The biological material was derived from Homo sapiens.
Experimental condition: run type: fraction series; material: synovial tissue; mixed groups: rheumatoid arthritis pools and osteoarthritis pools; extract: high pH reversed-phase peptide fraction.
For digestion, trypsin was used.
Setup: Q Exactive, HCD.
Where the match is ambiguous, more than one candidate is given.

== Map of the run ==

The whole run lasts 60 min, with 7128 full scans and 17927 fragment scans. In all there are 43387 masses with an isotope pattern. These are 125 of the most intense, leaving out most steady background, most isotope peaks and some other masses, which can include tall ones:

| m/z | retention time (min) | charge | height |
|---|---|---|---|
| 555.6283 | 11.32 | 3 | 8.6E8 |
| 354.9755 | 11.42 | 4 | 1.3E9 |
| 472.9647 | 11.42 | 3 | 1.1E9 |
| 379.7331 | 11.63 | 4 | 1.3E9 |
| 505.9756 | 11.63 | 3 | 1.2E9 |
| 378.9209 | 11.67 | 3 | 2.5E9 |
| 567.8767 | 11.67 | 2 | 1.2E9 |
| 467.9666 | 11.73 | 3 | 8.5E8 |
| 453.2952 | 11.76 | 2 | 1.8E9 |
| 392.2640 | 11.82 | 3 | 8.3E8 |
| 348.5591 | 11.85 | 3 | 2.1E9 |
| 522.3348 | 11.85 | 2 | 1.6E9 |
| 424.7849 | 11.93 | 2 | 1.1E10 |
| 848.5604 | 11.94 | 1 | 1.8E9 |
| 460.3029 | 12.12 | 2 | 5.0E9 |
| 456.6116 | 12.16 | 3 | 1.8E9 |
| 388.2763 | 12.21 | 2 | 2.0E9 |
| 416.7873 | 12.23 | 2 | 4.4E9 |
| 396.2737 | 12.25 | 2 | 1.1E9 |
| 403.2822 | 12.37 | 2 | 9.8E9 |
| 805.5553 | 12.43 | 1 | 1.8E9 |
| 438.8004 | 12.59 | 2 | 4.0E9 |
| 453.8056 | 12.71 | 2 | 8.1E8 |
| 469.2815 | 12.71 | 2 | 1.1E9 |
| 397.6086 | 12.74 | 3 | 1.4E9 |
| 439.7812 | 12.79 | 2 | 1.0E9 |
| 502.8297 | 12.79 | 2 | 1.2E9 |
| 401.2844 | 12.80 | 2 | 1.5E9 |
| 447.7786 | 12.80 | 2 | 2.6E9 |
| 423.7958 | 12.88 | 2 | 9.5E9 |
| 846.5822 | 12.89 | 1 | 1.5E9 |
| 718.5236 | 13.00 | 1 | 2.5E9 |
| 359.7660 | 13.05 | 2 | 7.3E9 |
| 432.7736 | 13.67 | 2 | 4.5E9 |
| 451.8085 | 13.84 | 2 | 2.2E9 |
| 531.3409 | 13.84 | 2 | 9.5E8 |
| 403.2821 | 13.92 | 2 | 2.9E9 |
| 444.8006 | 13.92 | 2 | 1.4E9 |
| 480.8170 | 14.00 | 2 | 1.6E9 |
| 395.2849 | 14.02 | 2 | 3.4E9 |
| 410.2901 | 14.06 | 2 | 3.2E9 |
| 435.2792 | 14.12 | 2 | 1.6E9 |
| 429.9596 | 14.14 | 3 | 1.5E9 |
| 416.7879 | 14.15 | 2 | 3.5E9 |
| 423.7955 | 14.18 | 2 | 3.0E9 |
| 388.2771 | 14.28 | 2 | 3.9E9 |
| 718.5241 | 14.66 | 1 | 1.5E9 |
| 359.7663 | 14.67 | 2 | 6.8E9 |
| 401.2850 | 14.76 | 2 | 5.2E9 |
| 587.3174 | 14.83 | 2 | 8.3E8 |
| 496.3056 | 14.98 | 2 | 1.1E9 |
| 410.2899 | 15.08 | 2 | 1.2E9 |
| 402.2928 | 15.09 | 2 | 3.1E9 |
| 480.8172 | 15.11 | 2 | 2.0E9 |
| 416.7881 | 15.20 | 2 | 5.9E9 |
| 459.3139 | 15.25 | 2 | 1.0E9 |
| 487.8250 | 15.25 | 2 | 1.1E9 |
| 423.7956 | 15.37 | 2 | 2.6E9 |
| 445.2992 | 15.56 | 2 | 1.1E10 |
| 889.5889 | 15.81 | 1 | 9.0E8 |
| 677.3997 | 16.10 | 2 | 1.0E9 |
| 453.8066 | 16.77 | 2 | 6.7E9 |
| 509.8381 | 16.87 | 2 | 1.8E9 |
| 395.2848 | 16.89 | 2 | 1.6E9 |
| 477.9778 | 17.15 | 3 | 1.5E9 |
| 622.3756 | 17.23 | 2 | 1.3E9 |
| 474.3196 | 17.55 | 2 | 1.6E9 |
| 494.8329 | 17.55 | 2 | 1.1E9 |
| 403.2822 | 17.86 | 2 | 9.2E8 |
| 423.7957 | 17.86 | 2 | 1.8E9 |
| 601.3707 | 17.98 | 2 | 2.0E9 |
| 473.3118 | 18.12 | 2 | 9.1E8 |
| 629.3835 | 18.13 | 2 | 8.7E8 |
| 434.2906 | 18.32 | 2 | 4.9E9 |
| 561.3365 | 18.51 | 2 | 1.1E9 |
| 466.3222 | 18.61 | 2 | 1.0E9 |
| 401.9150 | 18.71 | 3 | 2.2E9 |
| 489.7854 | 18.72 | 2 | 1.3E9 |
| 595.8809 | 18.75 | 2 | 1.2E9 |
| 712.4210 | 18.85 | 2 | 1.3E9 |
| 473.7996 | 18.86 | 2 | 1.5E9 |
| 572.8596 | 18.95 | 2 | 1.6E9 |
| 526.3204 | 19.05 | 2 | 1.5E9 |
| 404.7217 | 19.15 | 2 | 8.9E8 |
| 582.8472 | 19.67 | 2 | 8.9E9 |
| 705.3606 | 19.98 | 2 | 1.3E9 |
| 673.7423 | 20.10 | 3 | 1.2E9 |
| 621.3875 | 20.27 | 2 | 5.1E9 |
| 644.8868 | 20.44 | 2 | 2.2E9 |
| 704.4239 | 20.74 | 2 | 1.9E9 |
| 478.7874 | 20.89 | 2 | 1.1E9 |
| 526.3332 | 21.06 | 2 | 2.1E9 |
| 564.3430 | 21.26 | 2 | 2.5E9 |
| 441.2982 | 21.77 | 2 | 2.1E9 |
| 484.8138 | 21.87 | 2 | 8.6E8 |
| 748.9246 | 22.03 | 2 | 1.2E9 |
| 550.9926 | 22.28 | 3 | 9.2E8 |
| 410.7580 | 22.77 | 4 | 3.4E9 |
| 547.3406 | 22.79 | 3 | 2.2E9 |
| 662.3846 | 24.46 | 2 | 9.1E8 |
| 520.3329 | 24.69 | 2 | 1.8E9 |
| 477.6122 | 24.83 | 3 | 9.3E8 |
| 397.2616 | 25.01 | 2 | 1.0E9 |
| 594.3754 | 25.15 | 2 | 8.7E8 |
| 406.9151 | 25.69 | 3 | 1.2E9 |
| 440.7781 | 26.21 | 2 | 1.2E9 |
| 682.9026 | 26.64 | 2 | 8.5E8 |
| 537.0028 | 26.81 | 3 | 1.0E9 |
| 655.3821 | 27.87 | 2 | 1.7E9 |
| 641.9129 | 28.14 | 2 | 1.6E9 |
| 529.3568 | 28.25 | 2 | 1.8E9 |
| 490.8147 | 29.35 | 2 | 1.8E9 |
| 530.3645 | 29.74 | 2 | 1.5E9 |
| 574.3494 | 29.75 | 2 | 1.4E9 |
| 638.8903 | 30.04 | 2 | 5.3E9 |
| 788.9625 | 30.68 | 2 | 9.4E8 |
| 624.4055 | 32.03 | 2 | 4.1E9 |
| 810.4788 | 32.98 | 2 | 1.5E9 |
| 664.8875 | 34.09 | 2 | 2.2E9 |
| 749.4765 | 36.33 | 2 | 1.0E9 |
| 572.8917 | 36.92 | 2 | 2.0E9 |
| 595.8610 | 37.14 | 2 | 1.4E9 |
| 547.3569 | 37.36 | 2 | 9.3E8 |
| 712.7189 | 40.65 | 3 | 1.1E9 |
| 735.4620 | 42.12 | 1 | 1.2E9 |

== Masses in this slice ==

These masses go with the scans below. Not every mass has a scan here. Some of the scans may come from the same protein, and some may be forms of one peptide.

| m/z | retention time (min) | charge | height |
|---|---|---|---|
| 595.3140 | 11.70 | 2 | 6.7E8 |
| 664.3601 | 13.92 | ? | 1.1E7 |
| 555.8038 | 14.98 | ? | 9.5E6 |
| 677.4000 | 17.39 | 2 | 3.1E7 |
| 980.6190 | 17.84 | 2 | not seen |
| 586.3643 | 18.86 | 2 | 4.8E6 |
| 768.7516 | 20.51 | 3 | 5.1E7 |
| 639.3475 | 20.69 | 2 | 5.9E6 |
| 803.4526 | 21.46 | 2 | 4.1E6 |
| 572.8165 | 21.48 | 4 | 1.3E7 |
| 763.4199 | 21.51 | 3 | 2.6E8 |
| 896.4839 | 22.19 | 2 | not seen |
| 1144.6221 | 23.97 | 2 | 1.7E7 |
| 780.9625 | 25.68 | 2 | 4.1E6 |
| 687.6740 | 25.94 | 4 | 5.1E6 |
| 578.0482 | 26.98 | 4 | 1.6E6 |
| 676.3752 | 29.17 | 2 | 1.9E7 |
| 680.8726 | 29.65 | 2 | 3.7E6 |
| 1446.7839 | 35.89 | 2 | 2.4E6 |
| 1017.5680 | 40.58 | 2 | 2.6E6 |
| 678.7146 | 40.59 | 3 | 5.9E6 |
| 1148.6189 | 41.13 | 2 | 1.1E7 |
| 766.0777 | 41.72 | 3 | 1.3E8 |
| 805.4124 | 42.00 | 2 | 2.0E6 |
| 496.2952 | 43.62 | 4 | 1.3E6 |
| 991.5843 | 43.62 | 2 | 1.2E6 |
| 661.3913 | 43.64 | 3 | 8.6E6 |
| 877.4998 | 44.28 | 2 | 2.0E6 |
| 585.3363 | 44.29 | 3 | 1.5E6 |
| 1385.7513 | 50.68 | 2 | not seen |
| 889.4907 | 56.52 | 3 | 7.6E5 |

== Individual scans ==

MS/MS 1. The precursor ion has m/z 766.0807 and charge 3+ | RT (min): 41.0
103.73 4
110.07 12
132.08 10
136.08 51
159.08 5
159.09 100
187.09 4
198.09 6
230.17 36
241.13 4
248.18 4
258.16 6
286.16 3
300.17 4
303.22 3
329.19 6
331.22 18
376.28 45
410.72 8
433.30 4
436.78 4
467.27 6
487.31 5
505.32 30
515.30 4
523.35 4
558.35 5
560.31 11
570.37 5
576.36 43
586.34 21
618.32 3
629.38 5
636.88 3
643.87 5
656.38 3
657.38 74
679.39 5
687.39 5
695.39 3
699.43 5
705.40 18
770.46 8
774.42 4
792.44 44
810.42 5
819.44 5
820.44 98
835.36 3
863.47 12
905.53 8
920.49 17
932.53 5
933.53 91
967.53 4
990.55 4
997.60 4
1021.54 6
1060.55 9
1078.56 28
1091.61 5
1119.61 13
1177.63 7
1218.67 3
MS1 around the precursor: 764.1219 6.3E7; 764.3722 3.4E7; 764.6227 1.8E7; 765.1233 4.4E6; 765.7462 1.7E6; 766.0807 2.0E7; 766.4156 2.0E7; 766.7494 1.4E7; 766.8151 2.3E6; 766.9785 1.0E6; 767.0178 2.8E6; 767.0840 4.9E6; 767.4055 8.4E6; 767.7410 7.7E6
Peak identities:
y1 +K(tmt)	376.28
y2 +E	505.32
y3 +A	576.36
y4 +E	705.40
y5 +S	792.44
y6 +A	863.47
y7 +G	920.49
y8 +T	1021.54
y9 +G	1078.56
y10 +V	1177.63
b1 +(tmt)-T	331.22
b3 +PS	515.30
b4 +A	586.34
b5 +A	657.38
b6 +Y	820.44
b7 +L	933.53
b8 +W	1119.61
b9 +V	1218.67
y3-18	558.35
y4-18	687.39
y5-18	774.42
y9-18	1060.55
a1	303.22
a3	487.31
a5	629.38
a7	905.53
a8	1091.61
int(SA)	159.08
int(WV-28)	258.16
int(WV)	286.16
int(LW)	300.17
imm Y	136.08
imm W	159.09
whole tag	230.17
Possible identities:
1. (tmt)-TPSAAYLWVGTGASEAEK(tmt) (0.99)
Protein: Gelsolin (GSN, P06396)

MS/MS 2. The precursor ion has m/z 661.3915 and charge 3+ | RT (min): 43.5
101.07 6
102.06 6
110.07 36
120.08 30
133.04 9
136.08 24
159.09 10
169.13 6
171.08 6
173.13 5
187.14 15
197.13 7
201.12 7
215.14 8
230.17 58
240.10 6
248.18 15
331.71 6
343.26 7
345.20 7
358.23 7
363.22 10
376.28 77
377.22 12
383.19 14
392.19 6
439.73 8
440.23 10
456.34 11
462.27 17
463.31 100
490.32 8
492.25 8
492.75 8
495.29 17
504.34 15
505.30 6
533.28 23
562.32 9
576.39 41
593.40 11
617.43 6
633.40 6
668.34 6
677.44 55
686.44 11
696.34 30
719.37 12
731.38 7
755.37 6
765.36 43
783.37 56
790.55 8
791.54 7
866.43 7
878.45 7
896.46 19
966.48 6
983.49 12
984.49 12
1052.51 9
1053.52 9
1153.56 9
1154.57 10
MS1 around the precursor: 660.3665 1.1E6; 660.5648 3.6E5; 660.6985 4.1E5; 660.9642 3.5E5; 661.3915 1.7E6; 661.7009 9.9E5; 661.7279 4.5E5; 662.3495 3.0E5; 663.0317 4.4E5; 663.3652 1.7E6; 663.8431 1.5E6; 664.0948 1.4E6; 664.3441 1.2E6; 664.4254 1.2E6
Peak identities:
y1 +K(tmt)	376.28
y2 +Q	504.34
y3 +I	617.43
b1 +(tmt)-I	343.26
b2 +L	456.34
b3 +H	593.40
b4^2+ +C(cam)	377.22
b6^2+ +LG	462.27
imm Q	101.07
imm E	102.06
imm H	110.07
imm C(cam)	133.04
whole tag	230.17
Possible identities:
1. (tmt)-ILHC(cam)LGLAEEIQK(tmt) (0.99)
Protein: Biliverdin reductase A (BLVRA, P53004)

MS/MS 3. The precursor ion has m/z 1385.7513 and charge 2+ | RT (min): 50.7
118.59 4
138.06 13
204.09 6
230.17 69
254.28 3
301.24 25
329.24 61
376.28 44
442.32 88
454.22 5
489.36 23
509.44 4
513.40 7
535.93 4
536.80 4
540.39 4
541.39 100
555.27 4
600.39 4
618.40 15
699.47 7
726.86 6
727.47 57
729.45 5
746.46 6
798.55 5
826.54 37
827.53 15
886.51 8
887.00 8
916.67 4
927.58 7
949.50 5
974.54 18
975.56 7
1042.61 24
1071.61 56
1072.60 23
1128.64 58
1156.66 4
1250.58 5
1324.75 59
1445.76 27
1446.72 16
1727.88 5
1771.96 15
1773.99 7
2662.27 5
Peak identities:
y1 +K(tmt)	376.28
y2 +L	489.36
y3 +E	618.40
y4 +Q	746.46
y6 +PM	974.54
y7 +P	1071.61
y8 +G	1128.64
y10 +PV	1324.75
y15	1727.88
b1 +(tmt)-V	329.24
b2 +L	442.32
b3 +V	541.39
b4 +W	727.47
b5 +V	826.54
b6 +T	927.58
b7 +D	1042.61
b9 +GG	1156.66
b12 +SSD	1445.76
y3-18	600.39
a1	301.24
a3	513.40
a4	699.47
a5	798.55
int(PPMQ)	454.22
whole tag	230.17
Possible identities:
1. (tmt)-VLVWVTDGGSSDPVGPPMQELK(tmt) with an M+1 precursor (0.99)
Protein: von Willebrand factor A domain-containing protein 1 (VWA1, Q6PCB0)

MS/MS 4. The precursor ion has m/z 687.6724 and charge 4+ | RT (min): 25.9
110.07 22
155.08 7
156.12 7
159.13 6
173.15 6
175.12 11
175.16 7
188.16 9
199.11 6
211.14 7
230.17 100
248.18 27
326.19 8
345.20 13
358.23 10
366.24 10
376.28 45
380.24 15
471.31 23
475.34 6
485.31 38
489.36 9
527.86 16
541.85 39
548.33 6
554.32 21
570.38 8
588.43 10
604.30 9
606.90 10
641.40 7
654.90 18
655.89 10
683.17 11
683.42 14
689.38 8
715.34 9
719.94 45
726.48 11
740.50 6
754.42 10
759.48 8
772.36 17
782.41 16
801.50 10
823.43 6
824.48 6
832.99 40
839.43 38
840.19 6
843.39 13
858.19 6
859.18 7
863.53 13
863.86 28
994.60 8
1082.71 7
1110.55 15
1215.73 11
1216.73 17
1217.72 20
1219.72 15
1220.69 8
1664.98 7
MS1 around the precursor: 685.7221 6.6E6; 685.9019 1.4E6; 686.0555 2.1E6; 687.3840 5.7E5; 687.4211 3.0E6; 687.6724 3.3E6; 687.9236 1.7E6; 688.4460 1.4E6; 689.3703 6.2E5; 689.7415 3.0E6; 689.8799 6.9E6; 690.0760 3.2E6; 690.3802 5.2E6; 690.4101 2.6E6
Peak identities:
y1 +R	175.12
y4 +PK(tmt)P	726.48
y6^2+ +EK(tmt)	606.90
y8^2+ +PE	719.94
y10 +PE	1664.98
y10^2+	832.99
y13^2+ +PLL	994.60
y15^3+ +GK(tmt)	801.50
b1 +(tmt)-D	345.20
b3 +GK(tmt)	759.48
b3^2+	380.24
b5^2+ +PL	485.31
b6^2+ +L	541.85
b8^2+ +PE	654.90
b15^3+	858.19
y10-17^2+	824.48
precursor-17^4+	683.17
whole tag	230.17
precursor-17^4+ 13C	683.42
Possible identities:
1. (tmt)-DGK(tmt)PLLPEPEEK(tmt)PK(tmt)PR with an M+1 precursor (0.99)
Protein: Calpastatin (CAST, P20810)

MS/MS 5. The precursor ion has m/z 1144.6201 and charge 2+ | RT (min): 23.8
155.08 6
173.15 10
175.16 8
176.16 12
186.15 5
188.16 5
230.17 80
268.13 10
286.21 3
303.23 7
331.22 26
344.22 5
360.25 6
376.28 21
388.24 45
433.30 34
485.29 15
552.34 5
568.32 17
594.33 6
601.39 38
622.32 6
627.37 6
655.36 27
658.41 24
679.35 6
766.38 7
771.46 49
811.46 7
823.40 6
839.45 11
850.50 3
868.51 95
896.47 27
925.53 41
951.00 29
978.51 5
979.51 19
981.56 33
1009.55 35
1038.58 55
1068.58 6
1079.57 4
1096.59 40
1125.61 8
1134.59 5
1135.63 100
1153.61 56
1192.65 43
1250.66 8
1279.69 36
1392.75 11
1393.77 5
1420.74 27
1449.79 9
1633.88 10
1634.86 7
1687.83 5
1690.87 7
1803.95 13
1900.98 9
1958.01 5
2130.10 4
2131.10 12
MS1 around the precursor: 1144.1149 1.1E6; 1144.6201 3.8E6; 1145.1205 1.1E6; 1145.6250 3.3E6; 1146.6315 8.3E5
Peak identities:
y1 +K(tmt)	376.28
y2 +G	433.30
y4 +PA	601.39
y5 +G	658.41
y6 +P(ox)	771.46
y7 +P	868.51
y8 +G	925.53
y9 +P(ox)	1038.58
y10 +P	1135.63
y10^2+	568.32
y11 +G	1192.65
y12 +S	1279.69
y14 +GI	1449.79
y16 +PS	1633.88
y18 +P(ox)G	1803.95
y19 +P	1900.98
y19^2+	951.00
y20 +G	1958.01
y20^2+	979.51
b1 +(tmt)-T	331.22
b2 +G	388.24
b3 +P	485.29
b5 +P(ox)G	655.36
b7 +PS	839.45
b8 +G	896.47
b9 +I	1009.55
b10 +S	1096.59
b11 +G	1153.61
b12 +P	1250.66
b14 +P(ox)G	1420.74
a1	303.23
a2	360.25
a5	627.37
a7	811.46
a9	981.56
a10	1068.58
a11	1125.61
int(GP)	155.08
int(GPP(ox))	268.13
whole tag	230.17
Possible identities:
1. (tmt)-TGPP(ox)GPSGISGPP(ox)GPP(ox)GPAGK(tmt) (0.75)
2. something else (0.25)
Protein: Collagen alpha-2(I) chain (COL1A2, P08123), if the peptide is right

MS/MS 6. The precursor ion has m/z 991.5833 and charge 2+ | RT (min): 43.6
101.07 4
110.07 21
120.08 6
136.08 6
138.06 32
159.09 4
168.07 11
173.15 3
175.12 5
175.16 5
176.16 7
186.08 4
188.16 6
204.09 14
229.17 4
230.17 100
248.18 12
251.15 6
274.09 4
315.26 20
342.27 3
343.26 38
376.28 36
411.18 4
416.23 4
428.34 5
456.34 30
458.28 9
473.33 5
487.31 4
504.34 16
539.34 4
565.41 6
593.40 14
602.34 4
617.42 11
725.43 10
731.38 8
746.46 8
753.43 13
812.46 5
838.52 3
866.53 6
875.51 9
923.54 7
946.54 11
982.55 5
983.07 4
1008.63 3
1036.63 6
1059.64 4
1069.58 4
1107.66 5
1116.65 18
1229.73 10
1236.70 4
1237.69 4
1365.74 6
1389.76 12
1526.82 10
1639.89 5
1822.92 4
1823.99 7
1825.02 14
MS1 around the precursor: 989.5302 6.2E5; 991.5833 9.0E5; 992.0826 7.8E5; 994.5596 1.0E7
Same neutral mass as scan 2, in a different charge state and at about the same time. Shared peaks include scan 2's b1, b2, b3, y1, y2 and y3.
Peak identities:
y1 +K(tmt)	376.28
y2 +Q	504.34
y3 +I	617.42
y4 +E	746.46
y5 +E	875.51
y6 +A	946.54
y8 +GL	1116.65
y9 +L	1229.73
y10 +C(cam)	1389.76
y11 +H	1526.82
b1 +(tmt)-I	343.26
b2 +L	456.34
b3 +H	593.40
b4 +C(cam)	753.43
b5 +L	866.53
b6 +G	923.54
b7 +L	1036.63
b8 +A	1107.66
b9 +E	1236.70
b10 +E	1365.74
y2-17	487.31
a1	315.26
a2	428.34
a3	565.41
a5	838.52
a7	1008.63
precursor-17^2+	983.07
int(LH)	251.15
int(LHC(cam))	411.18
imm Q	101.07
imm H	110.07
whole tag	230.17
Possible identities:
1. (tmt)-ILHC(cam)LGLAEEIQK(tmt) (0.99)
Protein: Biliverdin reductase A (BLVRA, P53004)

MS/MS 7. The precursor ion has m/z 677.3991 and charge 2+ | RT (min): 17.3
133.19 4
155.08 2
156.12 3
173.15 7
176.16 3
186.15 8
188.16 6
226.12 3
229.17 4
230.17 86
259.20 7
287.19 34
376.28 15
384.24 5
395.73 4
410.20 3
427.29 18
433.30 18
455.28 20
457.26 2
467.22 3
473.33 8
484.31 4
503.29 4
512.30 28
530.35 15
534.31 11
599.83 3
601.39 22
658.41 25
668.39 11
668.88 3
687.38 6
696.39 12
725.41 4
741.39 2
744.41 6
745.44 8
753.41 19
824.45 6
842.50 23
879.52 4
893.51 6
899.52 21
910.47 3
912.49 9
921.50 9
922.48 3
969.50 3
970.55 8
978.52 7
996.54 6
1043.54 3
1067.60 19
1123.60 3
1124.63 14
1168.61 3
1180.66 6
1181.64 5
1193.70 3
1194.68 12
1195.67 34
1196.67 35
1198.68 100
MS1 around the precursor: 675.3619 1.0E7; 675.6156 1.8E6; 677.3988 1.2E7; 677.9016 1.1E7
Peak identities:
y1 +K(tmt)	376.28
y2 +G	433.30
y4 +PA	601.39
y5 +G	658.41
y6 +S	745.44
y7 +P	842.50
y8 +G	899.52
y9 +A	970.55
y10 +P	1067.60
y10^2+	534.31
b1 +(tmt)-G	287.19
b2 +P	384.24
b3 +A	455.28
b4 +G	512.30
b6 +PS	696.39
b7 +G	753.41
b9 +PA	921.50
b10 +G	978.52
a1	259.20
a3	427.29
a4	484.31
a9	893.51
precursor-18^2+	668.39
precursor-17^2+	668.88
int(GP)	155.08
int(PAG)	226.12
int(PAGPS)	410.20
whole tag	230.17
Possible identities:
1. (tmt)-GPAGPSGPAGK(tmt) (0.99)
Protein: Collagen alpha-2(I) chain (COL1A2, P08123)

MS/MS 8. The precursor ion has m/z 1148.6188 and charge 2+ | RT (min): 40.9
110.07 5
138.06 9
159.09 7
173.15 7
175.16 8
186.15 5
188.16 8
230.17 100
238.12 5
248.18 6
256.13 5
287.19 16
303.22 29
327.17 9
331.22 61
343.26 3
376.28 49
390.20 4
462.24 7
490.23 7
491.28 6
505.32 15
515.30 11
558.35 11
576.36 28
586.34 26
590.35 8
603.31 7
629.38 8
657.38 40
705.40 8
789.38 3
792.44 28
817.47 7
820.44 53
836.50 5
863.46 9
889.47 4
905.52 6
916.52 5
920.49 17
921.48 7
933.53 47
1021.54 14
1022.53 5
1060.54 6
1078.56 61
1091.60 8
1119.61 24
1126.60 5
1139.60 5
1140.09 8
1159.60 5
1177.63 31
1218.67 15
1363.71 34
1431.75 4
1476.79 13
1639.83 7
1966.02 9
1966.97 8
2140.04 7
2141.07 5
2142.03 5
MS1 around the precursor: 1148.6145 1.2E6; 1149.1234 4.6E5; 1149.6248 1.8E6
The same neutral mass as scan 1, at another charge and at about the same time. The peaks in common include scan 1's y3, y4, y5, y6, y7, y8, y9 and y10.
Peak identities:
y1 +K(tmt)	376.28
y2 +E	505.32
y3 +A	576.36
y4 +E	705.40
y5 +S	792.44
y6 +A	863.46
y7 +G	920.49
y8 +T	1021.54
y9 +G	1078.56
y10 +V	1177.63
y11 +W	1363.71
y12 +L	1476.79
y17	1966.02
b1 +(tmt)-T	331.22
b3 +PS	515.30
b4 +A	586.34
b5 +A	657.38
b6 +Y	820.44
b7 +L	933.53
b8 +W	1119.61
b9 +V	1218.67
y3-18	558.35
a1	303.22
a5	629.38
int(PSA-18)	238.12
int(PSA)	256.13
int(PSAA)	327.17
int(PSAAY)	490.23
int(PSAAYL)	603.31
imm W	159.09
whole tag	230.17
Possible identities:
1. (tmt)-TPSAAYLWVGTGASEAEK(tmt) (0.99)
Protein: Gelsolin (GSN, P06396)

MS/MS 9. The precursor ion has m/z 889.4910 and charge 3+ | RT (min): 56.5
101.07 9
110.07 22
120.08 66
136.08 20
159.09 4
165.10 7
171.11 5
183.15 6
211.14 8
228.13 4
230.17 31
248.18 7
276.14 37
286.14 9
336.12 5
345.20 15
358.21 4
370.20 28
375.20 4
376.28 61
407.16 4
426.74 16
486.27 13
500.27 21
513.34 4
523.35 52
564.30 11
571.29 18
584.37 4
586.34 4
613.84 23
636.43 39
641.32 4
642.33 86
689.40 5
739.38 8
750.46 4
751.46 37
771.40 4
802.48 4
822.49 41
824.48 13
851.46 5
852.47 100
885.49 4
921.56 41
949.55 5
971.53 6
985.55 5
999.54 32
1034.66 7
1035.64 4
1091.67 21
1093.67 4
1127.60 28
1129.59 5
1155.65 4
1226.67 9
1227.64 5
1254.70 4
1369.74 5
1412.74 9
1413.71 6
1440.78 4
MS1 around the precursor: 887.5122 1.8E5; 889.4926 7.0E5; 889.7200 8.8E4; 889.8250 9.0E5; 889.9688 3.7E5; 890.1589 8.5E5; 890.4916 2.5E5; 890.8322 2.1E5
Peak identities:
y1 +K(tmt)	376.28
y2 +F	523.35
y3 +L	636.43
y4 +D	751.46
y5 +A	822.49
y6 +V	921.56
y8 +GI	1091.67
b1 +(tmt)-D	345.20
b3 +PE	571.29
b4 +A	642.33
b5 +P	739.38
b6 +I	852.47
b7 +F	999.54
b8 +Q	1127.60
b9 +V	1226.67
b11 +AD	1412.74
a6	824.48
int(VA)	171.11
int(PI-28)	183.15
int(PI)	211.14
int(QV)	228.13
int(FQ)	276.14
int(VAD)	286.14
int(DYG)	336.12
int(PIF)	358.21
int(FQV)	375.20
int(ADYG)	407.16
int(PIFQ)	486.27
imm Q	101.07
imm F	120.08
imm Y	136.08
whole tag	230.17
Possible identities:
1. (tmt)-DPEAPIFQVADYGIVADLFK(tmt) (0.99)
Protein: Electron transfer flavoprotein subunit alpha, mitochondrial (ETFA, P13804)

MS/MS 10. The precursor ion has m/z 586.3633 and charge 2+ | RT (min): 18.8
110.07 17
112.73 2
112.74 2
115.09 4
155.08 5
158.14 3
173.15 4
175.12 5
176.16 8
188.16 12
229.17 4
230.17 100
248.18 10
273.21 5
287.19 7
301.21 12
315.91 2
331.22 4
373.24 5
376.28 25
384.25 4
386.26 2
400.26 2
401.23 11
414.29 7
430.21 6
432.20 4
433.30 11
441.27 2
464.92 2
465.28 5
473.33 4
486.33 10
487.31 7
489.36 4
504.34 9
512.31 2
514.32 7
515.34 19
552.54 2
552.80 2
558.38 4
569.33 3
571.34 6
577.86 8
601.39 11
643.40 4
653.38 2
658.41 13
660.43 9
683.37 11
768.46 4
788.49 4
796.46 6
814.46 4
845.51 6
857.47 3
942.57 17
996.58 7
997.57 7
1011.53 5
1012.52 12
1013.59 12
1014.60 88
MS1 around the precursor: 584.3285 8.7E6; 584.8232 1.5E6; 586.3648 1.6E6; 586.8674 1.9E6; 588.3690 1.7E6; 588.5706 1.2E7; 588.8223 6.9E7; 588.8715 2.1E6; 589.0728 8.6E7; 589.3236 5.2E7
Peak identities:
y1 +K(tmt)	376.28
y2 +G	433.30
y3 +A	504.34
y4 +P	601.39
y5 +G	658.41
b1 +(tmt)-G	287.19
b2 +N	401.23
b3 +I	514.32
b4 +G	571.34
b7 +PAG	796.46
y3-17	487.31
a2	373.24
a3	486.33
a7	768.46
precursor-17^2+	577.86
whole tag	230.17
Possible identities:
1. (tmt)-GNIGPAGK(tmt) (0.99)
Protein: Collagen alpha-2(I) chain (COL1A2, P08123)

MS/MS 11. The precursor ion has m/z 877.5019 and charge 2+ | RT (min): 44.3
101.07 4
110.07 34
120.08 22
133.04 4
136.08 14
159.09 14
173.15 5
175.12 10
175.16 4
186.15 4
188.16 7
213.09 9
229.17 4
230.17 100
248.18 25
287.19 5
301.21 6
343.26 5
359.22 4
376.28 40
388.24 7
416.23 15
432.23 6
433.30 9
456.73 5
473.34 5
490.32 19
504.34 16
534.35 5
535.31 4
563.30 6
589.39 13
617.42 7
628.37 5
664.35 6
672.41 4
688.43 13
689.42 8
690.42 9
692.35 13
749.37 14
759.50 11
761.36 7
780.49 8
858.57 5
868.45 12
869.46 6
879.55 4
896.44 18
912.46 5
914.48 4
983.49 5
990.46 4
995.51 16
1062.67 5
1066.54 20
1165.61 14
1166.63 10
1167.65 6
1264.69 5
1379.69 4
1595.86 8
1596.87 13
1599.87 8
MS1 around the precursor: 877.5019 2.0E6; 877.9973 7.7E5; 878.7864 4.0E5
Peak identities:
y1 +K(tmt)	376.28
y2 +N	490.32
y3 +V	589.39
y5 +AV	759.50
y6 +V	858.57
b1 +(tmt)-G	287.19
b2 +E	416.23
b3 +F	563.30
b4 +E	692.35
b5 +G	749.37
b6 +F	896.44
b7 +V	995.51
b8 +A	1066.54
b9 +V	1165.61
b10 +V	1264.69
a2	388.24
a3	535.31
a4	664.35
a6	868.45
imm F	120.08
whole tag	230.17
Possible identities:
1. (tmt)-GEFEGFVAVVNK(tmt) (0.99)
Protein: Dipeptidyl peptidase 3 (DPP3, Q9NY33)

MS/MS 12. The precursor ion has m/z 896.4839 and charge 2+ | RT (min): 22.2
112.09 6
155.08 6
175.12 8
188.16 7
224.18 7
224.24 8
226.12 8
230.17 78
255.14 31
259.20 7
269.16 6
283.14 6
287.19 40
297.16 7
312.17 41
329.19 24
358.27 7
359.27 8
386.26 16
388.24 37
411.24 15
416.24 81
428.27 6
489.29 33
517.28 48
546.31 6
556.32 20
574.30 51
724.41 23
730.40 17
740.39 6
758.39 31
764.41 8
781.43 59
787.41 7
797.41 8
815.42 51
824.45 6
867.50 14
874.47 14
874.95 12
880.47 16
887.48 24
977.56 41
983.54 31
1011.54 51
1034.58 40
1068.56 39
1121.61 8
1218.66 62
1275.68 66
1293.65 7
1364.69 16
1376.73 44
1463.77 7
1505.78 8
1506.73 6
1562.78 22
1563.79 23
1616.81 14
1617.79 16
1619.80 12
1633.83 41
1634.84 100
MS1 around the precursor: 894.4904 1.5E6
Peak identities:
y1 +R	175.12
y3 +GP	329.19
y4 +V	428.27
y6 +GA	556.32
y8 +PA	724.41
y9 +G	781.43
y11 +PV	977.56
y11^2+	489.29
y12 +G	1034.58
y13 +S	1121.61
y14 +P	1218.66
y15 +G	1275.68
y16 +T	1376.73
y17 +E	1505.78
b1 +(tmt)-G	287.19
b2 +E	416.24
b3 +T	517.28
b4 +G	574.30
b6 +PS	758.39
b7 +G	815.42
b9 +PV	1011.54
b10 +G	1068.56
b13 +PAG	1293.65
b14 +A	1364.69
b15 +V	1463.77
y2-17	255.14
y3-17	312.17
y4-17	411.24
y9-17	764.41
b6-18	740.39
b7-18	797.41
a1	259.20
a2	388.24
a4	546.31
a6	730.40
a7	787.41
a9	983.54
precursor-18^2+	887.48
int(GP)	155.08
int(GPA)	226.12
int(GPAG)	283.14
int(PAGA)	297.16
imm R-17	112.09
whole tag	230.17
Possible identities:
1. (tmt)-GETGPSGPVGPAGAVGPR (0.99)
Protein: Collagen alpha-2(I) chain (COL1A2, P08123)

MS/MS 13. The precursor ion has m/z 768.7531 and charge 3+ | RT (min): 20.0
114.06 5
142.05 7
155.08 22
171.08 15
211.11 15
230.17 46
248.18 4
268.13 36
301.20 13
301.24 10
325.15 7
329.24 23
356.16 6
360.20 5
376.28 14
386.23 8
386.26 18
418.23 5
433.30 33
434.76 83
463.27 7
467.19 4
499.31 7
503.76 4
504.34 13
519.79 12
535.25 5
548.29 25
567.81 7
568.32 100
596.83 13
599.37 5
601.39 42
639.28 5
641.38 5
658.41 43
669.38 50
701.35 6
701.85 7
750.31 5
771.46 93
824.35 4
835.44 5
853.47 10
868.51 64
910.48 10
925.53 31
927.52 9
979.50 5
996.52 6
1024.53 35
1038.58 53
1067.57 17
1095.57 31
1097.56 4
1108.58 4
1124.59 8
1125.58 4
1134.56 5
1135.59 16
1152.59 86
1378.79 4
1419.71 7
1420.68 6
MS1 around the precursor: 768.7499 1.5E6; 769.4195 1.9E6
Peak identities:
y1 +K(tmt)	376.28
y2 +G	433.30
y3 +A	504.34
y4 +P	601.39
y4^2+	301.20
y5 +G	658.41
y6 +P(ox)	771.46
y7 +P	868.51
y7^2+	434.76
y8 +G	925.53
y8^2+	463.27
y9 +P(ox)	1038.58
y9^2+	519.79
y10^2+ +P	568.32
y11^2+ +G	596.83
y18^2+	910.48
y5-17	641.38
int(GP)	155.08
int(P(ox)G)	171.08
int(PP(ox))	211.11
int(GPP(ox))	268.13
int(GPP(ox)G)	325.15
int(PP(ox)GPP(ox)G)	535.25
whole tag	230.17
Possible identities:
1. (tmt)-TGPP(ox)GP(ox)SGISGPP(ox)GPP(ox)GPAGK(tmt) (0.20)
2. (tmt)-TGP(ox)P(ox)GPSGISGPP(ox)GPP(ox)GPAGK(tmt) (0.10)
3. something else (0.70)
The doubt is over which residue is modified.
Protein: Collagen alpha-2(I) chain (COL1A2, P08123), if the peptide is right

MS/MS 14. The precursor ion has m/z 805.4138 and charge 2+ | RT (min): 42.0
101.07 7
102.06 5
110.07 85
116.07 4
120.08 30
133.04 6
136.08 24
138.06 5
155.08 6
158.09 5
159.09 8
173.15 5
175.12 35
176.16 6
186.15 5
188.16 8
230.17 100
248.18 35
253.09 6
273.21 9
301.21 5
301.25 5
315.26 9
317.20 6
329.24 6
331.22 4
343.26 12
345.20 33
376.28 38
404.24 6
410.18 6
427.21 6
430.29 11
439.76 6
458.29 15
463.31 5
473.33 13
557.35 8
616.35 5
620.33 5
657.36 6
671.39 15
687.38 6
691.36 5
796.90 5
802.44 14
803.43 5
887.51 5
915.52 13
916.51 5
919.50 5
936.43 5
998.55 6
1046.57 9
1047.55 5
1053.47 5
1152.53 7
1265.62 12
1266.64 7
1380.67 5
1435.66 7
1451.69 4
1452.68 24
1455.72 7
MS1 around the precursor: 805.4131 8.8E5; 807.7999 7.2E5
Peak identities:
y1 +R	175.12
y3 +HD	427.21
y8	1053.47
y9 +V	1152.53
y10 +I	1265.62
b1 +(tmt)-D	345.20
b2 +I	458.29
b3 +V	557.35
b4 +N	671.39
b5 +M	802.44
b6 +L	915.52
b7 +M	1046.57
y1-17	158.09
y3-17	410.18
a1	317.20
a2	430.29
precursor-17^2+	796.90
imm H	110.07
whole tag	230.17
Possible identities:
1. (tmt)-DIVNMLMHHDR (0.99)
Protein: Glycogen phosphorylase, brain form (PYGB, P11216) (or a close relative)

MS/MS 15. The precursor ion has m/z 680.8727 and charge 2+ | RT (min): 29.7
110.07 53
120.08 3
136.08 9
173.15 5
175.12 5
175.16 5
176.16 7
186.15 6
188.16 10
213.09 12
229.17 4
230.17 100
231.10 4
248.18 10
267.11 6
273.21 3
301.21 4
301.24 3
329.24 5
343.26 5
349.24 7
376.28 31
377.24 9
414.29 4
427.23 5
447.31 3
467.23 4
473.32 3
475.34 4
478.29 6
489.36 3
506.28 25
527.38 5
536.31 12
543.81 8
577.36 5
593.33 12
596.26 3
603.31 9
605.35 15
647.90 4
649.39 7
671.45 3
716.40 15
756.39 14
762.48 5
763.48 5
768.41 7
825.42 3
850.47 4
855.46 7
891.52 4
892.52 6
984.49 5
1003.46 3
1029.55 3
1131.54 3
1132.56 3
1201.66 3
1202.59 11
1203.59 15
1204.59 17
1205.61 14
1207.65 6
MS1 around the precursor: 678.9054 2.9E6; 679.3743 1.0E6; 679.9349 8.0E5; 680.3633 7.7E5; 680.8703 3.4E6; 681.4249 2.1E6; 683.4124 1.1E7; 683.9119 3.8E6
Peak identities:
y1 +K(tmt)	376.28
y2 +C(cam)	536.31
y3 +G	593.33
y4 +Y	756.39
y5 +V	855.46
b1 +(tmt)-F	377.24
b2 +E	506.28
b3 +V	605.35
b4 +Y	768.41
a1	349.24
a2	478.29
a3	577.36
imm F	120.08
imm Y	136.08
whole tag	230.17
Possible identities:
1. (tmt)-FEVYGC(cam)K(tmt) (0.99)
Protein: Neuropilin-1 (NRP1, O14786)

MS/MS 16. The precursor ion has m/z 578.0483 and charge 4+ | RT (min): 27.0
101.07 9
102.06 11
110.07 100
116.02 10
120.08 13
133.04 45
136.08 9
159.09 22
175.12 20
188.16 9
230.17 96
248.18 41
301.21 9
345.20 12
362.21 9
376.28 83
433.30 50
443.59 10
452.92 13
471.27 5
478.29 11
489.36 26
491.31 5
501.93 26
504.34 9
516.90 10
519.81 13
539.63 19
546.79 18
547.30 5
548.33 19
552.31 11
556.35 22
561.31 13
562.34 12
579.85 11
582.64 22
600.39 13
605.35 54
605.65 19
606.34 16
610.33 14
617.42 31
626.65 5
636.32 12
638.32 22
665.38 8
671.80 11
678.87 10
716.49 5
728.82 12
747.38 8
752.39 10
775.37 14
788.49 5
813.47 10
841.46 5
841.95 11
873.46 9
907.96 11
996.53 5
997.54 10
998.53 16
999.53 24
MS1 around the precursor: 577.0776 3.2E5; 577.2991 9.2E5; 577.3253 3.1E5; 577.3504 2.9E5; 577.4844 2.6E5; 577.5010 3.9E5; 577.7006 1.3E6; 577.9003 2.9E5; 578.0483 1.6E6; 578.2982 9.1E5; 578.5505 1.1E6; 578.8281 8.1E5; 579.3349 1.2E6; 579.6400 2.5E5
Peak identities:
y1 +K(tmt)	376.28
y2 +L	489.36
y3 +Q	617.42
y4 +V	716.49
b2 +(tmt)-TF	478.29
b3 +C(cam)	638.32
b4 +H	775.37
b8^2+	671.80
b9^2+ +N	728.82
y3-17	600.39
a3	610.33
a4	747.38
imm Q	101.07
imm E	102.06
imm H	110.07
imm F	120.08
imm C(cam)	133.04
imm W	159.09
whole tag	230.17
Possible identities:
1. (tmt)-TFC(cam)HWEHDNHVQLK(tmt) (0.99)
Protein: Neuropilin-1 (NRP1, O14786)

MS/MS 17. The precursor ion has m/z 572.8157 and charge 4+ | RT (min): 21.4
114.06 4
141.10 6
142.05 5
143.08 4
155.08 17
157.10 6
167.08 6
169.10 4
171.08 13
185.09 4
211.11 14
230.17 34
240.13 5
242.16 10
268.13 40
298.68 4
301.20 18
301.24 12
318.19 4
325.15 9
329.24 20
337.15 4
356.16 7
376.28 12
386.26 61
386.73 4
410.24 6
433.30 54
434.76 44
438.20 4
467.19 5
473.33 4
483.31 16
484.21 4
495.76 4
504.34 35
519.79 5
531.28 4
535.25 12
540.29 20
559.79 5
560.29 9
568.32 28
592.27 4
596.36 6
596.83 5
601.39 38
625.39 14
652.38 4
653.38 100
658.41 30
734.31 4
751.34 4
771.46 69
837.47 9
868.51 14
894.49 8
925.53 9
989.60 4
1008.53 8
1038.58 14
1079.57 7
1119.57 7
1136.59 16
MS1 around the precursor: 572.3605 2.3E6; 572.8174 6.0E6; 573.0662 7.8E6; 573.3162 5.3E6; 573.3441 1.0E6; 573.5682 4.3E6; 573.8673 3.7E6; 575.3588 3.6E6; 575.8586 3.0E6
Peak identities:
y1 +K(tmt)	376.28
y2 +G	433.30
y3 +A	504.34
y4 +P	601.39
y4^2+	301.20
y5 +G	658.41
y6 +P(ox)	771.46
y7 +P	868.51
y7^2+	434.76
y8 +G	925.53
y9 +P(ox)	1038.58
y9^2+	519.79
y10^2+ +P	568.32
y11^2+ +G	596.83
int(GPP(ox))	268.13
int(GPP(ox)G)	325.15
int(P(ox)GPP(ox)G)	438.20
int(PP(ox)GPP(ox)G)	535.25
whole tag	230.17
Possible identities:
1. (tmt)-TGPP(ox)GPSGISGPP(ox)GPP(ox)GPAGK(tmt) (0.65)
2. something else (0.35)
Protein: Collagen alpha-2(I) chain (COL1A2, P08123), if the peptide is right

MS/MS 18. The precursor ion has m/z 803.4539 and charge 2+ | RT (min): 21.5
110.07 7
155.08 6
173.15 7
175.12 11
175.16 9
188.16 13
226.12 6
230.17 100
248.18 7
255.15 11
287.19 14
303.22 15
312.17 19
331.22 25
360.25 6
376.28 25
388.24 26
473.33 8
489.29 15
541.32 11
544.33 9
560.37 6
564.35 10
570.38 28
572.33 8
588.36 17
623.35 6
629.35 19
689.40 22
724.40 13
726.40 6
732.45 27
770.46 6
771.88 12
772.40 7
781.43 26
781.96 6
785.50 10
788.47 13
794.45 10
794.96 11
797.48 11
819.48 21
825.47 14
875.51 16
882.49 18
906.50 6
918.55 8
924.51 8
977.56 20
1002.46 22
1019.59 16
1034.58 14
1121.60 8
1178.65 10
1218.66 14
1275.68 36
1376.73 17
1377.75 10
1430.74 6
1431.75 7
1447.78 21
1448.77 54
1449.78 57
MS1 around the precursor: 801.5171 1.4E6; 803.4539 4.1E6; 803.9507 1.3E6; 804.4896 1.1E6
Relative to scan 12, this peptide measures about 186.06 Da lighter. The peaks in common include scan 12's y1, y9, y11, y12, y13, y14 and y15. Moved by the same mass: that scan's b3 to 331.22 (b1 here), b4 to 388.24 (b2 here), b6 to 572.33 (b4 here), b7 to 629.35 (b5 here), b9 to 825.47 (b7 here).
Peak identities:
y1 +R	175.12
y9	781.43
y11 +PV	977.56
y12 +G	1034.58
y13 +S	1121.60
y14 +P	1218.66
y15 +G	1275.68
b1 +(tmt)-T	331.22
b2 +G	388.24
b4 +PS	572.33
b5 +G	629.35
b6 +P	726.40
b7 +V	825.47
b8 +G	882.49
b12	1178.65
y2-17	255.15
y3-17	312.17
a1	303.22
a2	360.25
a4	544.33
a7	797.48
precursor-18^2+	794.45
int(GPA)	226.12
whole tag	230.17
Possible identities:
1. (tmt)-TGPSGPVGPAGAVGPR (0.99)
Protein: Collagen alpha-2(I) chain (COL1A2, P08123)

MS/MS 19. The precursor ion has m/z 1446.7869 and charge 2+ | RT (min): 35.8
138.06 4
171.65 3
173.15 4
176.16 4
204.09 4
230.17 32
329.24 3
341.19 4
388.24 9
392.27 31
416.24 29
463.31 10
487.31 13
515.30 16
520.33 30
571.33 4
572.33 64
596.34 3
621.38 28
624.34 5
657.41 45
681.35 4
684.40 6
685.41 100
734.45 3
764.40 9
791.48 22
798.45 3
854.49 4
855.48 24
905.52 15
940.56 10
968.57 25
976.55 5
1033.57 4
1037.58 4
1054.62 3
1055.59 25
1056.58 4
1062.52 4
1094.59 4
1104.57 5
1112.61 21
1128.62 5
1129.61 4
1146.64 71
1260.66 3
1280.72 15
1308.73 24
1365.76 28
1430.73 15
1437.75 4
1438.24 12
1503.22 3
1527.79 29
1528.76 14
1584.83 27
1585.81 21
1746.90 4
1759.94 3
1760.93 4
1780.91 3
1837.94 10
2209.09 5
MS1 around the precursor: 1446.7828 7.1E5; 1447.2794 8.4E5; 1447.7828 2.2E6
Peak identities: no ion series assigned
Possible identities: none found

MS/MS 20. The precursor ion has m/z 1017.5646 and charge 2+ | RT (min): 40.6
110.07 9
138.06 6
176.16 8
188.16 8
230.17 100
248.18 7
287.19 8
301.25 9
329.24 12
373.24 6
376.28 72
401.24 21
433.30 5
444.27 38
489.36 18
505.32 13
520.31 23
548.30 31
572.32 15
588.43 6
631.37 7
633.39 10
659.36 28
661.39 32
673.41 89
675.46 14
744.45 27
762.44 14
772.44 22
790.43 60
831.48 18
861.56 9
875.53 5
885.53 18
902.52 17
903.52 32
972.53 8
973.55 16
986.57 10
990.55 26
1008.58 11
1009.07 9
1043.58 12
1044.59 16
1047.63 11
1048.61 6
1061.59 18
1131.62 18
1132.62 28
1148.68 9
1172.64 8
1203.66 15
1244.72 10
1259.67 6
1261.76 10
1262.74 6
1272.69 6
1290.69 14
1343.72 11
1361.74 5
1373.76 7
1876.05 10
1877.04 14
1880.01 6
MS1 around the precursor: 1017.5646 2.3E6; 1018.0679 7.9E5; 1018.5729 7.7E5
Peak identities:
y1 +K(tmt)	376.28
y2 +E	505.32
y4 +PA	673.41
y5 +A	744.45
y6 +S	831.48
y7 +A	902.52
y8 +A	973.55
y9 +A	1044.59
y10 +S	1131.62
y11 +L	1244.72
y12 +E	1373.76
b1 +(tmt)-G	287.19
b2 +N	401.24
b3 +F	548.30
b4 +L	661.39
b5 +E	790.43
b6 +L	903.52
b7 +S	990.55
b8 +A	1061.59
b9 +A	1132.62
b10 +A	1203.66
b11 +S	1290.69
b12 +A	1361.74
b7-18	972.53
b8-18	1043.58
b11-18	1272.69
b12-18	1343.72
a2	373.24
a3	520.31
a4	633.39
a5	762.44
whole tag	230.17
Possible identities:
1. (tmt)-GNFLELSAAASAPAEK(tmt) (0.90)
Protein: von Willebrand factor A domain-containing protein 1 (VWA1, Q6PCB0)

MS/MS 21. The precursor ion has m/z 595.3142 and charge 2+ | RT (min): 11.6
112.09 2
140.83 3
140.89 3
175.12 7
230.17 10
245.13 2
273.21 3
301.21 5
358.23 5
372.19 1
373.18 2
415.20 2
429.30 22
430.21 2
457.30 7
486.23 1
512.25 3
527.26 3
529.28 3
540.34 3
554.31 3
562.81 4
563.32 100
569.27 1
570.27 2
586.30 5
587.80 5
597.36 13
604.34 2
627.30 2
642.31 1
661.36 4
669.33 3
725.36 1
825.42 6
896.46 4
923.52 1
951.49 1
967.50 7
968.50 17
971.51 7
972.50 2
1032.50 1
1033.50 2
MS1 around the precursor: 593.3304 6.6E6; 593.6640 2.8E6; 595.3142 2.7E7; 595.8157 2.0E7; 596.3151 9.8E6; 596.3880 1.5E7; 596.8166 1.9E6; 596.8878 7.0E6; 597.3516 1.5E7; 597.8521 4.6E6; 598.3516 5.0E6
Peak identities:
y1 +R	175.12
y5	529.28
y6 +G	586.30
b1 +(tmt)-A	301.21
b2 +G	358.23
b3 +V	457.30
b4 +M(ox)	604.34
b5 +G	661.36
y2-17	245.13
y4-17	415.20
y5-17	512.25
y6-17	569.27
y7-64	669.33
y9-64	825.42
b4-64	540.34
b5-64	597.36
a1	273.21
a3	429.30
precursor-64^2+	563.32
imm R-17	112.09
whole tag	230.17
Possible identities:
1. (tmt)-AGVM(ox)GPP(ox)GSR (0.75)
2. something else (0.25)
Protein: Collagen alpha-2(I) chain (COL1A2, P08123), if the peptide is right

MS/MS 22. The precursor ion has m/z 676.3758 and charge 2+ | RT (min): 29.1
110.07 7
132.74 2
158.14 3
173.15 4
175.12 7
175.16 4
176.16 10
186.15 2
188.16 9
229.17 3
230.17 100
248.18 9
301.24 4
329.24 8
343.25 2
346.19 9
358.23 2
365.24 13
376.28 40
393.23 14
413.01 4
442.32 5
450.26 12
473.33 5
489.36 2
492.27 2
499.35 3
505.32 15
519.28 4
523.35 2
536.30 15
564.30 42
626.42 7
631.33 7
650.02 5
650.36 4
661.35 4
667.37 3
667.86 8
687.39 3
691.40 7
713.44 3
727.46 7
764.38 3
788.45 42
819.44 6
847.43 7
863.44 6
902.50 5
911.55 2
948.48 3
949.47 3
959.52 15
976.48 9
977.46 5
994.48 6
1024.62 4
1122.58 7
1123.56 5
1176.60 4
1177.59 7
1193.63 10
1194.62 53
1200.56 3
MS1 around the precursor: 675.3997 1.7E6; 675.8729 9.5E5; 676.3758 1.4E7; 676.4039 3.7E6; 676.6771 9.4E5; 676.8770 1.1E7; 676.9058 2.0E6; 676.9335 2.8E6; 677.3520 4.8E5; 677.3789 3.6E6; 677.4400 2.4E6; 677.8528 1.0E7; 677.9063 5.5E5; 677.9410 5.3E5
Peak identities:
y1 +K(tmt)	376.28
y2 +E	505.32
y3 +W	691.40
y4 +P	788.45
y5 +N	902.50
y6 +G	959.52
b1 +(tmt)-Y	393.23
b2 +G	450.26
b3 +N	564.30
b4 +P	661.35
b5 +W	847.43
b6 +E	976.48
a1	365.24
a3	536.30
a5	819.44
a6	948.48
precursor-18^2+	667.37
precursor-17^2+	667.86
whole tag	230.17
Possible identities:
1. (tmt)-YGNPWEK(tmt) (0.99)
Protein: Glycogen phosphorylase, brain form (PYGB, P11216) (or a close relative)

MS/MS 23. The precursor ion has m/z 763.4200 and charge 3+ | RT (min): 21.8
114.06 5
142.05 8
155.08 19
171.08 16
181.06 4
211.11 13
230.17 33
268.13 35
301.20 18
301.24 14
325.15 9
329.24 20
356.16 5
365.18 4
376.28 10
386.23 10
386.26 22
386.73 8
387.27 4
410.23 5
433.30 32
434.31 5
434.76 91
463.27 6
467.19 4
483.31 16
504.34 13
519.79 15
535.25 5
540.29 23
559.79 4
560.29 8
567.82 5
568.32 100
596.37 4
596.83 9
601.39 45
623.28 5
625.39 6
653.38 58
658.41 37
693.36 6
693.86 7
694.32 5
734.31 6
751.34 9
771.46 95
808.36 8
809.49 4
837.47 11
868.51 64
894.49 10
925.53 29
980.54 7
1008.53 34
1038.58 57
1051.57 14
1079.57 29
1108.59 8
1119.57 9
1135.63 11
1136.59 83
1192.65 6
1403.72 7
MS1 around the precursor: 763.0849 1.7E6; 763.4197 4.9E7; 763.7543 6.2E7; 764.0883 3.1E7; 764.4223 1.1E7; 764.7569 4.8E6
Peak identities:
y1 +K(tmt)	376.28
y2 +G	433.30
y3 +A	504.34
y4 +P	601.39
y4^2+	301.20
y5 +G	658.41
y6 +P(ox)	771.46
y7 +P	868.51
y7^2+	434.76
y8 +G	925.53
y8^2+	463.27
y9 +P(ox)	1038.58
y9^2+	519.79
y10 +P	1135.63
y10^2+	568.32
y11 +G	1192.65
y11^2+	596.83
int(GP)	155.08
int(P(ox)G)	171.08
int(PP(ox))	211.11
int(GPP(ox))	268.13
int(GPP(ox)G)	325.15
int(PP(ox)GP)	365.18
int(PP(ox)GPP(ox)G)	535.25
whole tag	230.17
Possible identities:
1. (tmt)-TGPP(ox)GPSGISGPP(ox)GPP(ox)GPAGK(tmt) (0.65)
2. (tmt)-TGP(ox)PGPSGISGPP(ox)GPP(ox)GPAGK(tmt) (0.05)
3. something else (0.30)
The doubt is over which residue is modified.
Protein: Collagen alpha-2(I) chain (COL1A2, P08123), if the peptide is right

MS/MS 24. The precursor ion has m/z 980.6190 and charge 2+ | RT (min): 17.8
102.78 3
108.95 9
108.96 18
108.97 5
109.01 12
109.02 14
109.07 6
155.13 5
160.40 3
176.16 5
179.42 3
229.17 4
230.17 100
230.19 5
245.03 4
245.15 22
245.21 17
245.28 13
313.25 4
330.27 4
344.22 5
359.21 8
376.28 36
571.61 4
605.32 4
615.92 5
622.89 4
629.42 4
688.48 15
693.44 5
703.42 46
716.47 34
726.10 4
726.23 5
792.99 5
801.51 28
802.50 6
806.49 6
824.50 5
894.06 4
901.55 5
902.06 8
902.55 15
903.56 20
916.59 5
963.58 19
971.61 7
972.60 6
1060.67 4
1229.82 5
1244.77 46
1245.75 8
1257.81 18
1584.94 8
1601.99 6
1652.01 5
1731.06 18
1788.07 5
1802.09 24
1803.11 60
Peak identities:
y1 +K(tmt)	376.28
y4 +PTE	703.42
y5 +K(tmt)	1060.67
y7 +PS	1244.77
y7^2+	622.89
y8 +K(tmt)	1601.99
y8^2+	801.51
b1 +(tmt)-E	359.21
b2 +K(tmt)	716.47
b5 +PSK(tmt)	1257.81
b5^2+	629.42
b8 +PTE	1584.94
b8^2+	792.99
a2	688.48
a5	1229.82
precursor-18^2+	971.61
whole tag	230.17
Possible identities:
1. (tmt)-EK(tmt)PSK(tmt)PTEK(tmt) (0.85)
2. something else (0.15)
Protein: Calpastatin (CAST, P20810)

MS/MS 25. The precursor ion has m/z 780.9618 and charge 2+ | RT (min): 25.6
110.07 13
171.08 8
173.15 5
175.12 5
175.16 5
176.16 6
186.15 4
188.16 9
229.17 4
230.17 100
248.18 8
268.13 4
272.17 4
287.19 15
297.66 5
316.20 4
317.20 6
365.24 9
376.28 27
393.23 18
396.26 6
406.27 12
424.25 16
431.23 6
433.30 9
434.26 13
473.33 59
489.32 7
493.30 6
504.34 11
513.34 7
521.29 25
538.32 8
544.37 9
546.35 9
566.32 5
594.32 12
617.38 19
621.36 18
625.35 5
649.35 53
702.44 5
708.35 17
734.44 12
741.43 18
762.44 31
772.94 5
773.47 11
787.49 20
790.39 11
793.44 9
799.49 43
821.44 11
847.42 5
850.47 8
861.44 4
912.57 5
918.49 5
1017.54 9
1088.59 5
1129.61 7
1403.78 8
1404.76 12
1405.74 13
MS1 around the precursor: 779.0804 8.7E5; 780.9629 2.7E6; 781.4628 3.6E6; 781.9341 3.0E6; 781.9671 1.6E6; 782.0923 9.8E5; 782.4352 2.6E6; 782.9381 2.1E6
Peak identities:
y1 +K(tmt)	376.28
y2 +P	473.33
y3 +A	544.37
y5 +GT	702.44
y6 +P	799.49
y7 +L	912.57
b1 +(tmt)-Y	393.23
b2 +Q	521.29
b3 +Q	649.35
b4 +L	762.44
b8	1088.59
a1	365.24
a2	493.30
a3	621.36
a4	734.44
whole tag	230.17
Possible identities:
1. (tmt)-YQQLPGTAPK(tmt) (0.99)
Protein: Immunoglobulin lambda variable 1-47 (IGLV1-47, P01700) (or a close relative)

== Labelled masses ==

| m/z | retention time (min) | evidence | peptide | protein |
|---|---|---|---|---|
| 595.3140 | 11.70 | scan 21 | (tmt)-AGVM(ox)GPP(ox)GSR (uncertain) | COL1A2, if the peptide is right |
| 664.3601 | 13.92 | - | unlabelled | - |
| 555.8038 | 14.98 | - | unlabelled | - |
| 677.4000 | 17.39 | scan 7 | (tmt)-GPAGPSGPAGK(tmt) | COL1A2 |
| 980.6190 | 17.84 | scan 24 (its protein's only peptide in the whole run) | (tmt)-EK(tmt)PSK(tmt)PTEK(tmt) | CAST (rests on one peptide) |
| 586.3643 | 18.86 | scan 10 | (tmt)-GNIGPAGK(tmt) | COL1A2 |
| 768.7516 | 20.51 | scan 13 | (tmt)-TGPP(ox)GP(ox)SGISGPP(ox)GPP(ox)GPAGK(tmt) (only a guess) | COL1A2, if the peptide is right |
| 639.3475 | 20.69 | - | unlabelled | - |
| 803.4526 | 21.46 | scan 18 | (tmt)-TGPSGPVGPAGAVGPR | COL1A2 |
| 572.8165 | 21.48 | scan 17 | (tmt)-TGPP(ox)GPSGISGPP(ox)GPP(ox)GPAGK(tmt) (uncertain) | COL1A2, if the peptide is right |
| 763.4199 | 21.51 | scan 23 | (tmt)-TGPP(ox)GPSGISGPP(ox)GPP(ox)GPAGK(tmt) (uncertain) | COL1A2, if the peptide is right |
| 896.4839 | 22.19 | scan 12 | (tmt)-GETGPSGPVGPAGAVGPR | COL1A2 |
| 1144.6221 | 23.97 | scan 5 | (tmt)-TGPP(ox)GPSGISGPP(ox)GPP(ox)GPAGK(tmt) (uncertain) | COL1A2, if the peptide is right |
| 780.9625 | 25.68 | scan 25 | (tmt)-YQQLPGTAPK(tmt) | IGLV1-47 (or a close relative) |
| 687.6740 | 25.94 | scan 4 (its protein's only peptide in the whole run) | (tmt)-DGK(tmt)PLLPEPEEK(tmt)PK(tmt)PR with an M+1 precursor | CAST (rests on one peptide) |
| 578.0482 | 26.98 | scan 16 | (tmt)-TFC(cam)HWEHDNHVQLK(tmt) | NRP1 |
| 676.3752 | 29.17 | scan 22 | (tmt)-YGNPWEK(tmt) | PYGB (or a close relative) |
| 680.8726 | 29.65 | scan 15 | (tmt)-FEVYGC(cam)K(tmt) | NRP1 |
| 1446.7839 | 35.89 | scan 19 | unlabelled | - |
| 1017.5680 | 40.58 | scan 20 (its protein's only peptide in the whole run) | (tmt)-GNFLELSAAASAPAEK(tmt) | VWA1 (rests on one peptide) |
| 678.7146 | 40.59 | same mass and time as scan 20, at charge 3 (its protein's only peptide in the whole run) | (tmt)-GNFLELSAAASAPAEK(tmt) | VWA1 (rests on one peptide) |
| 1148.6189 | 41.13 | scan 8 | (tmt)-TPSAAYLWVGTGASEAEK(tmt) | GSN |
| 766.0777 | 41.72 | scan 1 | (tmt)-TPSAAYLWVGTGASEAEK(tmt) | GSN |
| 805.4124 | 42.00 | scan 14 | (tmt)-DIVNMLMHHDR | PYGB (or a close relative) |
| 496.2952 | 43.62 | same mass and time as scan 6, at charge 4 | (tmt)-ILHC(cam)LGLAEEIQK(tmt) | BLVRA |
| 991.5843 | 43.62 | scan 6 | (tmt)-ILHC(cam)LGLAEEIQK(tmt) | BLVRA |
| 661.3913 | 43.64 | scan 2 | (tmt)-ILHC(cam)LGLAEEIQK(tmt) | BLVRA |
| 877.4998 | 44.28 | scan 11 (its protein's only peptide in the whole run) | (tmt)-GEFEGFVAVVNK(tmt) | DPP3 (rests on one peptide) |
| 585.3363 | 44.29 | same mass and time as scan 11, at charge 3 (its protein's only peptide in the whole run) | (tmt)-GEFEGFVAVVNK(tmt) | DPP3 (rests on one peptide) |
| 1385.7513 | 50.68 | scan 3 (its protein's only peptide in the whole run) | (tmt)-VLVWVTDGGSSDPVGPPMQELK(tmt) with an M+1 precursor | VWA1 (rests on one peptide) |
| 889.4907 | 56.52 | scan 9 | (tmt)-DPEAPIFQVADYGIVADLFK(tmt) | ETFA |

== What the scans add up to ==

- Scans 3 and 20: 2 peptides of von Willebrand factor A domain-containing protein 1 (VWA1, Q6PCB0). These scans cover residues 138-159 and 173-188 of its 445 residues.
- Scans 4 and 24: 2 peptides of Calpastatin (CAST, P20810). These scans cover residues 348-363 and 383-391 of its 708 residues.
- Scans 7, 10, 12 and 18: 4 peptides of Collagen alpha-2(I) chain (COL1A2, P08123). These scans cover residues 457-464, 979-996 and 1054-1064 of its 1366 residues. Scans 5, 13, 17, 21 and 23 may belong here too.
- Scans 14 and 22: 2 peptides of Glycogen phosphorylase, brain form (PYGB, P11216). These scans cover residues 186-192 and 761-771 of its 843 residues. Each could also come from a close relative.
- Scans 15 and 16: 2 peptides of Neuropilin-1 (NRP1, O14786). These scans cover residues 419-425 and 659-672 of its 923 residues.